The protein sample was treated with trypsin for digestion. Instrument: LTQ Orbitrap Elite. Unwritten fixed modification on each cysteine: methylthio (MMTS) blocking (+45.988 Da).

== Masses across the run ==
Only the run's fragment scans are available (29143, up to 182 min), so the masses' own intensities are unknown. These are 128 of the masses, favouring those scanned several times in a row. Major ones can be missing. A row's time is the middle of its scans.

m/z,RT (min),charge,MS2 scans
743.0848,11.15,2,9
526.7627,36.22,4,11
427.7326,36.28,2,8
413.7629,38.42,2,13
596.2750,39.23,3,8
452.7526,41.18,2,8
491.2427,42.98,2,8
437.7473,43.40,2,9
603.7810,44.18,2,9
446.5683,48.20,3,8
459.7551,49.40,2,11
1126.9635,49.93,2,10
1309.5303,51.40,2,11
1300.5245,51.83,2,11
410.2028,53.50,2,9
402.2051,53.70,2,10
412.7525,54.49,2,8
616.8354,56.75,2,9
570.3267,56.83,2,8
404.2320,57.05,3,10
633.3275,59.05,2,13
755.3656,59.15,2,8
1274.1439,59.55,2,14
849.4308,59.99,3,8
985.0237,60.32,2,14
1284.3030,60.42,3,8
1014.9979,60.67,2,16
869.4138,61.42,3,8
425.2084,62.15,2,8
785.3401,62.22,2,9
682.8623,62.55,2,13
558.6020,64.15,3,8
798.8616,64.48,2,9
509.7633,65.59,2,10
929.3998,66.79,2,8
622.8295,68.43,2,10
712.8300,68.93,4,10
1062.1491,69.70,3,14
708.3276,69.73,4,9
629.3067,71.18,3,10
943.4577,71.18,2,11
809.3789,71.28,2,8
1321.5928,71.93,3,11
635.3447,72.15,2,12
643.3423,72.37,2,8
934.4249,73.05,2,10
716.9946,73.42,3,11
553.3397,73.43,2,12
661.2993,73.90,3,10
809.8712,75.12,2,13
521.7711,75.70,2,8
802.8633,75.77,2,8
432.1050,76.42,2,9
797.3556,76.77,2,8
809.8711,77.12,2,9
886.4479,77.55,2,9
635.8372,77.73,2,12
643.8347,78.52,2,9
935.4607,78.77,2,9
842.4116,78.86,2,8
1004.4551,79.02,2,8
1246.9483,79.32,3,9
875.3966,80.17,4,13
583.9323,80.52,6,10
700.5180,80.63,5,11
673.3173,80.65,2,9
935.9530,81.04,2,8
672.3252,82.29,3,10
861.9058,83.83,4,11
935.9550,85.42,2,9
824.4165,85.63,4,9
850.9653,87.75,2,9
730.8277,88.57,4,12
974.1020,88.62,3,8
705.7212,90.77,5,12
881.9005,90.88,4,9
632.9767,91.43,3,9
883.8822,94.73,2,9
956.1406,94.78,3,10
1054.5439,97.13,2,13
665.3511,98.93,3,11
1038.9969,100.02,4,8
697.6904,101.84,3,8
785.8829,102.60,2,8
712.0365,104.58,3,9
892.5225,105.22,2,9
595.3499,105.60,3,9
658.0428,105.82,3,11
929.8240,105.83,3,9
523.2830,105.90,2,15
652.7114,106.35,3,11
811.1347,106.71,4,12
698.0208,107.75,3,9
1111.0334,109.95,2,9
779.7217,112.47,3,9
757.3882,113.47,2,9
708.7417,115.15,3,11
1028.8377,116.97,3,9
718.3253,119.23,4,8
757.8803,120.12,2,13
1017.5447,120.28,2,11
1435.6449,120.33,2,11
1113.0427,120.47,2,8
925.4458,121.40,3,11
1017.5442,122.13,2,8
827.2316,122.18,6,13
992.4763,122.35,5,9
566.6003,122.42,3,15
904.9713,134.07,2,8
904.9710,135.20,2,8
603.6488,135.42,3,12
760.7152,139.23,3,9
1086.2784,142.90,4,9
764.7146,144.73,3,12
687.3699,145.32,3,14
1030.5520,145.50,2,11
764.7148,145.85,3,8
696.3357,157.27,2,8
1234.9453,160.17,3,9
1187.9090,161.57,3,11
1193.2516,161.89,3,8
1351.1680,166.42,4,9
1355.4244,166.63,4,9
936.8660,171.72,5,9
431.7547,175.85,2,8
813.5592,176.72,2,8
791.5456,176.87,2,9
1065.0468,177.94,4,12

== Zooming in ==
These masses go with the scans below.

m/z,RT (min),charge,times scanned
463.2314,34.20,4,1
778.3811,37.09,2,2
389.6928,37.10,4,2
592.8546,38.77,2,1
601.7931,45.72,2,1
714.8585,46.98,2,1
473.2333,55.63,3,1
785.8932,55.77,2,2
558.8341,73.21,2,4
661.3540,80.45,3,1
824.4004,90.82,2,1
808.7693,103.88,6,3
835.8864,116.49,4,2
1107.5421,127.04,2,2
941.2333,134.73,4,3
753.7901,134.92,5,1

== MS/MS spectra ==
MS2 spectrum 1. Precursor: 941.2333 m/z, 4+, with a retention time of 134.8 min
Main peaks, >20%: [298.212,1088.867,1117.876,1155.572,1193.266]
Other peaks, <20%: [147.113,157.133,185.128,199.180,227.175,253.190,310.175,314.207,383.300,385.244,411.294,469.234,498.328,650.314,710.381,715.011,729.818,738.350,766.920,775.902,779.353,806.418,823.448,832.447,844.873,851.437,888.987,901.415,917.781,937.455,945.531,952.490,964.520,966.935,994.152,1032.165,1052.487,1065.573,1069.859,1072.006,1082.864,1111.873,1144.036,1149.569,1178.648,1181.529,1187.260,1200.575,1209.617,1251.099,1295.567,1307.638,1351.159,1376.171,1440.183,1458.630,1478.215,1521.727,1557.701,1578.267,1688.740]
Interpretation: AIIISGLNTQHLTLGSPIMIMVYNEDMRPQDYK
Confidence: secure, 99%
Assigned peaks:
147.11	y1+
157.13	a2+
185.13	b2+
199.18	int II-CO
227.18	int II
298.21	b3+
310.18	y2+
314.21	int IIS
383.30	a4+
385.24	int LTLG
411.29	b4+
469.23	y7++
498.33	b5+
650.31	y5+
715.01	y17+++
729.82	y11++
779.35	y12++
806.42	y6+
844.87	y13++
901.42	y14++
917.78	y23+++
937.46	y7+
966.94	y15++
994.15	y25+++
1032.17	y26+++
1052.49	y8+
1069.86	y27+++
1072.01	y17++
1088.87	y28+++
1117.88	y29+++
1144.04	y19++
1155.57	y30+++
1181.53	y9+
1193.27	y31+++
1200.58	y20++
1251.10	y21++
1295.57	y10+
1307.64	y22++
1376.17	y23++
1458.63	y11+
1557.70	y12+
1688.74	y13+

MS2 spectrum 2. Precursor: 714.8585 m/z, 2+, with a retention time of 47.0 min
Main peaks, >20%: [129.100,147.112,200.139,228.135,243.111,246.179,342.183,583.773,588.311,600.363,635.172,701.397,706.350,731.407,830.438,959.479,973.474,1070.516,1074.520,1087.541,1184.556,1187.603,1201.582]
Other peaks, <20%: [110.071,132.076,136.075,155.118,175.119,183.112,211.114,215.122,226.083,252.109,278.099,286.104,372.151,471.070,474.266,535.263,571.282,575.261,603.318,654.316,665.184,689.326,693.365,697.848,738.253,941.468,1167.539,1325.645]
Interpretation: NLNQEELNNNVK
Confidence: secure, 99%
Assigned peaks:
147.11	y1+
200.14	a2+
228.14	b2+
243.11	int NQ
246.18	y2+
372.15	int NQE
474.27	y4+
535.26	y9-H2O++
571.28	y5-NH3+
588.31	y5+
701.40	y6+
706.35	parent-NH3++
830.44	y7+
941.47	y8-H2O+
959.48	y8+
1070.52	y9-NH3+
1087.54	y9+
1184.56	y10-NH3+
1201.58	y10+

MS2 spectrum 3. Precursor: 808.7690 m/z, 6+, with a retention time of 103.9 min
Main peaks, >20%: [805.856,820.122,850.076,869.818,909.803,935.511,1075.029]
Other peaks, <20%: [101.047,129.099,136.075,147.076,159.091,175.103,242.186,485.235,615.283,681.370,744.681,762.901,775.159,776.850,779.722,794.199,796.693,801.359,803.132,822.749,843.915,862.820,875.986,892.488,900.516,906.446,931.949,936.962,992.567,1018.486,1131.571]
Interpretation: unidentified

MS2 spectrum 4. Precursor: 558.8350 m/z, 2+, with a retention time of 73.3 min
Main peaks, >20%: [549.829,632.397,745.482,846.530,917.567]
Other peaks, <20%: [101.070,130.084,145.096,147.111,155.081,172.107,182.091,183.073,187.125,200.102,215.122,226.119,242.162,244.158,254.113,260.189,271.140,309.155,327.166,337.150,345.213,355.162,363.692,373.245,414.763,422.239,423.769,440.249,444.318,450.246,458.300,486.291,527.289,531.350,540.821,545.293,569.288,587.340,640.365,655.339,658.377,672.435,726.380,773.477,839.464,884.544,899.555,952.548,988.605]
Interpretation: QAATITSALLK
Confidence: secure, 99%
Assigned peaks:
101.07	a1+
130.08	y1-NH3+
147.11	y1+
172.11	a2+
182.09	b2-H2O+
200.10	b2+
254.11	b3-NH3+
271.14	b3+
355.16	b4-NH3+
373.25	y7++
414.76	y8-H2O++
423.77	y8++
444.32	y4+
486.29	y10-NH3++
531.35	y5+
549.83	parent-H2O++
569.29	b6-NH3+
632.40	y6+
655.34	b7-H2O+
726.38	b8-H2O+
745.48	y7+
839.46	b9-H2O+
846.53	y8+
899.56	y9-H2O+
917.57	y9+
952.55	b10-H2O+
988.61	y10+

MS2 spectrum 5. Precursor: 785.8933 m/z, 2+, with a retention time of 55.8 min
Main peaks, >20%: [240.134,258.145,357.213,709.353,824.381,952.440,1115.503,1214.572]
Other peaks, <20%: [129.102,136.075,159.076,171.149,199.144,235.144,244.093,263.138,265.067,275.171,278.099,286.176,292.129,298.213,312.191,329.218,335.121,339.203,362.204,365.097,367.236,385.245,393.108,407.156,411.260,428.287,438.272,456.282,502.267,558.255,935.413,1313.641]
Interpretation: ASVVVYQDPSYSGAK
Confidence: secure, 99%
Assigned peaks:
129.10	y1-H2O+
136.08	Imm-Y
159.08	b2+
171.15	int VV-CO
199.14	int VV
235.14	int VY-CO
240.13	b3-H2O+
244.09	int QD
258.15	b3+
263.14	int VY
275.17	y3+
286.18	int SVV
292.13	int YQ
298.21	int VVV
329.22	a4+
339.20	b4-H2O+
357.21	b4+
362.20	y4+
385.25	int SVVV
407.16	int YQD
428.29	a5+
438.27	b5-H2O+
456.28	b5+
558.26	y10++
709.35	y7+
824.38	y8+
935.41	y9-NH3+
952.44	y9+
1115.50	y10+
1214.57	y11+
1313.64	y12+

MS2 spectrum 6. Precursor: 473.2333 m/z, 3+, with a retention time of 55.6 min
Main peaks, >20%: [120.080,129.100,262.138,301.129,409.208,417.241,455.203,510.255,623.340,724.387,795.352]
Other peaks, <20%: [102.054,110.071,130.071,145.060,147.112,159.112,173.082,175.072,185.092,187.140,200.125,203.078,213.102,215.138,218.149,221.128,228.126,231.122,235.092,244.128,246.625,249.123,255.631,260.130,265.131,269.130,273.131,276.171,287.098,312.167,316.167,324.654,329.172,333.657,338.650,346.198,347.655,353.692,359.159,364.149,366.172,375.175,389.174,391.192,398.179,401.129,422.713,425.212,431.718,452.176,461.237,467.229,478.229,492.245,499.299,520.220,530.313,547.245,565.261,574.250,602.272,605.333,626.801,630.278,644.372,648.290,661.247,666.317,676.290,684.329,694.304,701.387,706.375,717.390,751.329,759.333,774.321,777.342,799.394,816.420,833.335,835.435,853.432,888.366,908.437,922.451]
Interpretation: no peptide assigned

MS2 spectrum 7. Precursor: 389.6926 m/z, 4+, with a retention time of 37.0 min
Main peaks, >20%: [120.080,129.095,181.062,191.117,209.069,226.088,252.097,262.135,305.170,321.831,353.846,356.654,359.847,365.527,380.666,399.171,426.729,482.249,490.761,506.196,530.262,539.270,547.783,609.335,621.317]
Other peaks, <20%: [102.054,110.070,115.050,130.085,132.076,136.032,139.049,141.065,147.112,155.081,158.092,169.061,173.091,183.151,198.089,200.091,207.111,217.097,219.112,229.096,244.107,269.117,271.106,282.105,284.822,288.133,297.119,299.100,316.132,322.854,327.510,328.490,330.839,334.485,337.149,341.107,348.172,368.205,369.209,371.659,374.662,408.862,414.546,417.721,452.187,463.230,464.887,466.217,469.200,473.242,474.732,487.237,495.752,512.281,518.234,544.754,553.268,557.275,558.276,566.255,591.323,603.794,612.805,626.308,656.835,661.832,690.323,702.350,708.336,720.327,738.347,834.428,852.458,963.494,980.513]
Interpretation: ENAFNQDKPIHDK
Confidence: secure, 99%
Assigned peaks:
102.05	a1+
110.07	Imm-H
120.08	Imm-F
130.09	y1-NH3+
147.11	y1+
191.12	int AF-CO
219.11	int AF
262.14	y2+
284.82	y7+++
297.12	b3-H2O+
305.17	y5++
327.51	y8+++
365.53	y9+++
414.55	y10+++
417.72	y7-H2O++
426.73	y7++
463.23	int PIHD
482.25	y8-NH3++
490.76	y8++
512.28	y4+
539.27	y9-NH3++
547.78	y9++
591.32	y5-H2O+
609.34	y5+
612.81	y10-NH3++
621.32	y10++
656.84	y11++
852.46	y7+
963.49	y8-NH3+
980.51	y8+

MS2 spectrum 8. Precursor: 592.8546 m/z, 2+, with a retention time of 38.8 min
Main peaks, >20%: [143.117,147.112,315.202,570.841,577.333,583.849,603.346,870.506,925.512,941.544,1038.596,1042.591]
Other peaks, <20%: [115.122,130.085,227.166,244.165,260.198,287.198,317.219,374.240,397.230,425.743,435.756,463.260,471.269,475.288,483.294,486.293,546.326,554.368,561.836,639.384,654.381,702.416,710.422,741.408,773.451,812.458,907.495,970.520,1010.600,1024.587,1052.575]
Interpretation: K[+14.0157]TAPAVGATGGLK
Confidence: probable, 90%
Assigned peaks:
115.12	a1+
130.09	y1-NH3+
147.11	y1+
244.17	b2+
260.20	y2+
315.20	b3+
317.22	y3+
374.24	y4+
397.23	b9-H2O++
425.74	b10-H2O++
435.76	y10++
463.26	b11++
475.29	y5+
483.29	b5+
546.33	y6+
583.85	parent-H2O++
603.35	y7+
639.38	b7+
702.42	y8+
710.42	b8+
773.45	y9+
870.51	y10+
907.50	b11-H2O+
925.51	b11+
941.54	y11+
1010.60	a12+
1024.59	y12-H2O+
1038.60	b12+
1042.59	y12+

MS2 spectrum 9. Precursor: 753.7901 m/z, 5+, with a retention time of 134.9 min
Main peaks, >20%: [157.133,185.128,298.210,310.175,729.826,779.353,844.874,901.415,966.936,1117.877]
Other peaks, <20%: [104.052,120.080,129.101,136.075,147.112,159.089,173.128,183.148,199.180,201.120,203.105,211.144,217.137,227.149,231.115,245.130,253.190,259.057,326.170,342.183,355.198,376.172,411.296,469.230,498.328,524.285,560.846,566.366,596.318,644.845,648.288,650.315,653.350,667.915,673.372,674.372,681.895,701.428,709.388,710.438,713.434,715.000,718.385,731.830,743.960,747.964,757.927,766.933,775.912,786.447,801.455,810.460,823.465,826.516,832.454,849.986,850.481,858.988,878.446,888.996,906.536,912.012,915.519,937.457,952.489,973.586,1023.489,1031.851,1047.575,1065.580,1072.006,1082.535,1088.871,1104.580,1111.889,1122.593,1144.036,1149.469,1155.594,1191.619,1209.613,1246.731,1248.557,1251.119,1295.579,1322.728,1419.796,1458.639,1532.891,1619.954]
Interpretation: AIIISGLNTQHLTLGSPIMIMVYNEDMRPQDYK with an M+3 precursor
Confidence: secure, 99%
Assigned peaks:
104.05	Imm-M
129.10	y1-H2O+
136.08	Imm-Y
147.11	y1+
157.13	a2+
183.15	int PI-CO
185.13	b2+
211.14	int PI
217.14	int IM-CO
231.12	int MV
245.13	int IM
298.21	b3+
310.18	y2+
342.18	int PIM
355.20	int LGSP
376.17	int MIM
411.30	b4+
469.23	y7++
498.33	b5+
648.29	y10++
650.32	y5+
673.37	b13-NH3++
681.90	b13++
715.00	y17+++
729.83	y11++
757.93	b15-H2O++
766.93	b15++
779.35	y12++
801.46	b16-H2O++
810.46	b16++
844.87	y13++
849.99	b17-H2O++
850.48	b17-NH3++
858.99	b17++
901.42	y14++
906.54	b18-H2O++
915.52	b18++
937.46	y7+
966.94	y15++
1023.49	y16++
1072.01	y17++
1088.87	y28+++
1117.88	y29+++
1144.04	y19++
1155.59	y30+++
1251.12	y21++
1295.58	y10+
1458.64	y11+
1532.89	b15+

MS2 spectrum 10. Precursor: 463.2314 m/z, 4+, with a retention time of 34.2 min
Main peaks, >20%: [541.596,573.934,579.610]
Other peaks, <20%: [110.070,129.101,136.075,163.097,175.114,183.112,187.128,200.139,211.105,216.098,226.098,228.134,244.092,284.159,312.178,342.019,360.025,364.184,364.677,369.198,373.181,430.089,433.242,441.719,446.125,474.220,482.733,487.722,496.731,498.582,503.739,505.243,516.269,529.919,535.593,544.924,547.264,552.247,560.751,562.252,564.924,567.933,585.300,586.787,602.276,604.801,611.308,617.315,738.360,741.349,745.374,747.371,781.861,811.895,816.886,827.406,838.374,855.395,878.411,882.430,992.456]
Interpretation: INEERPQTHQTFGHR
Confidence: secure, 99%
Assigned peaks:
110.07	Imm-H
200.14	a2+
211.11	b2-NH3+
216.10	int NE-CO
228.13	b2+
244.09	int NE
312.18	y2+
364.18	y6-H2O++
364.68	y6-NH3++
369.20	y3+
441.72	y7++
498.58	y12+++
516.27	y4+
541.60	y13+++
547.26	y9-H2O++
579.61	y14+++
604.80	y10++
617.32	y5+
738.36	y12-H2O++
745.37	y6+
747.37	y12++
811.90	y13++
882.43	y7+

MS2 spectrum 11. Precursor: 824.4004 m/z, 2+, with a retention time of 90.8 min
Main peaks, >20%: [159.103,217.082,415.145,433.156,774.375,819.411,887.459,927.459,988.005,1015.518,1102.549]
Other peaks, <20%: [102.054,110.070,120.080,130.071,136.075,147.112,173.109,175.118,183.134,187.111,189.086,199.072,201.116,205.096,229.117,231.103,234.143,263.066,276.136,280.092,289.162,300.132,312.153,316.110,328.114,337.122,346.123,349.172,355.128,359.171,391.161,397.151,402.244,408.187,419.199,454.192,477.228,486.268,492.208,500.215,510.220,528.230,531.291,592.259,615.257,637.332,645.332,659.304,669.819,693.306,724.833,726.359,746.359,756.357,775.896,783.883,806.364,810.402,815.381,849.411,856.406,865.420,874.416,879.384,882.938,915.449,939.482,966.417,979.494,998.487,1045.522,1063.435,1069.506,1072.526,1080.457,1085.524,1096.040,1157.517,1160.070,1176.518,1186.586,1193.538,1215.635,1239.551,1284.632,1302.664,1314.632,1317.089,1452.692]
Interpretation: DTESISQLENELNR
Confidence: probable, 90%
Assigned peaks:
102.05	Imm-E
175.12	y1+
189.09	a2+
199.07	b2-H2O+
217.08	b2+
289.16	y2+
328.11	b3-H2O+
346.12	b3+
402.24	y3+
415.15	b4-H2O+
433.16	b4+
528.23	b5-H2O+
531.29	y4+
615.26	b6-H2O+
645.33	y5+
756.36	y6-H2O+
774.38	y6+
856.41	b8-H2O+
874.42	b8+
887.46	y7+
998.49	y8-NH3+
1015.52	y8+
1085.52	y9-NH3+
1102.55	y9+
1215.64	y10+
1302.66	y11+

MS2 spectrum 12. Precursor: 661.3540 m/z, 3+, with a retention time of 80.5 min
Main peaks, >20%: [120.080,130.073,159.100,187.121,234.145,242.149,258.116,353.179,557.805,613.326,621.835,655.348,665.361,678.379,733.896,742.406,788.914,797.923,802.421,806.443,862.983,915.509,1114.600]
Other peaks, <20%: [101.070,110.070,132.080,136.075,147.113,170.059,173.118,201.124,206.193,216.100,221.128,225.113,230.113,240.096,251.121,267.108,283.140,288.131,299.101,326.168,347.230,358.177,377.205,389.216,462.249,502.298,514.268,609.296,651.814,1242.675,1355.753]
Interpretation: QEIQQLQAQLHYLNQK
Confidence: secure, 99%
Assigned peaks:
101.07	a1+
110.07	Imm-H
136.08	Imm-Y
147.11	y1+
230.11	a2+
240.10	b2-H2O+
242.15	int IQ
353.18	b3-H2O+
389.22	y3+
502.30	y4+
557.81	y9++
609.30	b5-H2O+
613.33	y10-NH3++
621.84	y10++
655.35	parent-H2O+++
665.36	y5+
678.38	y11++
733.90	y12-NH3++
742.41	y12++
788.91	b13-NH3++
797.92	y13-NH3++
802.42	y6+
806.44	y13++
862.98	y14++
915.51	y7+
1114.60	y9+
1242.68	y10+
1355.75	y11+

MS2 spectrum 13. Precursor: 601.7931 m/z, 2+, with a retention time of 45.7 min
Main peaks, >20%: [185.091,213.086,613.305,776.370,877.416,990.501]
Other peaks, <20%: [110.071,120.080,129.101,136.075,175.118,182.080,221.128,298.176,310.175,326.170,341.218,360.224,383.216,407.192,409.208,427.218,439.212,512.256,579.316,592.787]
Interpretation: [+26.0157]-DAITYTEHAR
Confidence: probable, 85%
Assigned peaks:
110.07	Imm-H
136.08	Imm-Y
175.12	y1+
185.09	a2+
213.09	b2+
298.18	a3+
326.17	b3+
383.22	y3+
409.21	b4-H2O+
427.22	b4+
439.21	y7++
512.26	y4+
592.79	parent-H2O++
613.31	y5+
776.37	y6+
877.42	y7+
990.50	y8+

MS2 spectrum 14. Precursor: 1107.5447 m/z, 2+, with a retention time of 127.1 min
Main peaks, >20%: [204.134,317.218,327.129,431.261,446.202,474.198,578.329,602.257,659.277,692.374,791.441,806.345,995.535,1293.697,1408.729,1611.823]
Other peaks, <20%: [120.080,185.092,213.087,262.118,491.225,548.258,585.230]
Interpretation: DPNFQGFNGQIGFVNFNIGK with an M+1 precursor
Confidence: secure, 99%
Assigned peaks:
120.08	Imm-F
185.09	a2+
204.13	y2+
213.09	b2+
262.12	int NF
317.22	y3+
327.13	b3+
431.26	y4+
446.20	a4+
474.20	b4+
578.33	y5+
585.23	b5-NH3+
602.26	b5+
659.28	b6+
692.37	y6+
791.44	y7+
806.35	b7+
995.54	y9+
1293.70	y12+
1611.82	y15+

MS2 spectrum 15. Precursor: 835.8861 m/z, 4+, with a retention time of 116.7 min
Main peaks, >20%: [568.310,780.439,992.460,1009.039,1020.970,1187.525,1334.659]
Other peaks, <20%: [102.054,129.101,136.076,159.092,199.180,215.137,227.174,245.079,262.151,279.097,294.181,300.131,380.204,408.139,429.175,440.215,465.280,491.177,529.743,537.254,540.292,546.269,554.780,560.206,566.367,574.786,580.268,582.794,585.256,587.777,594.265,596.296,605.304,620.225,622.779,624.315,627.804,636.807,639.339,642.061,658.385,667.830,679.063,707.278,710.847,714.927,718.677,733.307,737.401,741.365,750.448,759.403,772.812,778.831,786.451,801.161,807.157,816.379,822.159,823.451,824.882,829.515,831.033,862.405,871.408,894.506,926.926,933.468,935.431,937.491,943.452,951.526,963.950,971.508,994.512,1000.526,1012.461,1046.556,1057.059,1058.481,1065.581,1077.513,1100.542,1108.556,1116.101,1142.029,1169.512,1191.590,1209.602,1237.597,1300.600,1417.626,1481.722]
Interpretation: KPNDIPDYDEIGGGQEMFPHEYAISGWFK
Confidence: uncertain, 50%
Alternative assignments: KPNDLPDYDEIGGGQEMFPHEYAISGWFK (uncertain, 50%)
Assigned peaks (top candidate):
102.05	Imm-E
129.10	y1-H2O+
136.08	Imm-Y
159.09	Imm-W
245.08	int DE
279.10	int DY
294.18	y2+
300.13	int GGGQ
408.14	int YDE
440.22	int PNDI
491.18	int PDYD
529.74	b9++
568.31	b5+
585.26	b10-H2O++
594.27	b10++
620.23	int PDYDE
624.32	y5+
667.83	y11++
718.68	y19+++
733.31	int PDYDEI
737.40	y6+
741.37	y12++
862.41	y14-H2O++
871.41	y14++
926.93	y15-NH3++
935.43	y15++
943.45	b8+
963.95	y16++
971.51	y8+
992.46	y17++
1012.46	y18-NH3++
1020.97	y18++
1058.48	b9+
1077.51	y19++
1100.54	y9+
1142.03	y20++
1169.51	b10-H2O+
1187.53	b10+
1237.60	y10+
1300.60	b11+
1334.66	y11+
1481.72	y12+

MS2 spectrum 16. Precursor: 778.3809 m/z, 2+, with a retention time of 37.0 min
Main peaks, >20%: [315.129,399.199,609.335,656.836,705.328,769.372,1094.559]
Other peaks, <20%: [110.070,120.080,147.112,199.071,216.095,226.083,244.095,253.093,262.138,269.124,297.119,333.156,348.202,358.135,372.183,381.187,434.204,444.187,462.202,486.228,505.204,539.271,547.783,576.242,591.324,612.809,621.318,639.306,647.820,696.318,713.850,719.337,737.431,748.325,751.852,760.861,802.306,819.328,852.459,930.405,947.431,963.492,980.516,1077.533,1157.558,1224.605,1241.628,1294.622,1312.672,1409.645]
The same neutral mass as scan 7, at another charge and at about the same time. Recurring here: scan 7's y1+, y2+, y5+, y7+, y8+, y9++, y10++ and y11++.
Interpretation: ENAFNQDKPIHDK
Confidence: secure, 99%
Assigned peaks:
110.07	Imm-H
120.08	Imm-F
147.11	y1+
216.10	a2+
226.08	b2-H2O+
244.10	b2+
253.09	int HD
262.14	y2+
297.12	b3-H2O+
315.13	b3+
333.16	int NAF
348.20	int PIH
358.14	int NQD
381.19	y3-H2O+
399.20	y3+
434.20	a4+
444.19	b4-H2O+
462.20	b4+
486.23	int NQDK
505.20	int FNQD
539.27	y9-NH3++
547.78	y9++
576.24	b5+
591.32	y5-H2O+
609.34	y5+
612.81	y10-NH3++
621.32	y10++
656.84	y11++
696.32	b12-H2O++
705.33	b12++
737.43	y6+
769.37	parent-H2O++
802.31	b7-NH3+
819.33	b7+
852.46	y7+
947.43	b8+
963.49	y8-NH3+
980.52	y8+
1077.53	y9-NH3+
1094.56	y9+
1157.56	b10+
1224.61	y10-NH3+
1241.63	y10+
1294.62	b11+
1312.67	y11+
1409.65	b12+

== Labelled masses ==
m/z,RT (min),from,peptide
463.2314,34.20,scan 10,INEERPQTHQTFGHR
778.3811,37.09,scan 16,ENAFNQDKPIHDK
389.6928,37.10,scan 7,ENAFNQDKPIHDK
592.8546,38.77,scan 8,K[+14.0157]TAPAVGATGGLK
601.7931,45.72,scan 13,[+26.0157]-DAITYTEHAR
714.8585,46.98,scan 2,NLNQEELNNNVK
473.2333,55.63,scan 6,no label
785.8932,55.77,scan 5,ASVVVYQDPSYSGAK
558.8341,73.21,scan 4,QAATITSALLK
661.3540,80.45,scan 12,QEIQQLQAQLHYLNQK
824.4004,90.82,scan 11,DTESISQLENELNR
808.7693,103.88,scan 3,no label
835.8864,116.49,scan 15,KPNDIPDYDEIGGGQEMFPHEYAISGWFK (I or L uncertain)
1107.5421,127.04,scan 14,DPNFQGFNGQIGFVNFNIGK with an M+1 precursor
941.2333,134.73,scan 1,AIIISGLNTQHLTLGSPIMIMVYNEDMRPQDYK
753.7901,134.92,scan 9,AIIISGLNTQHLTLGSPIMIMVYNEDMRPQDYK with an M+3 precursor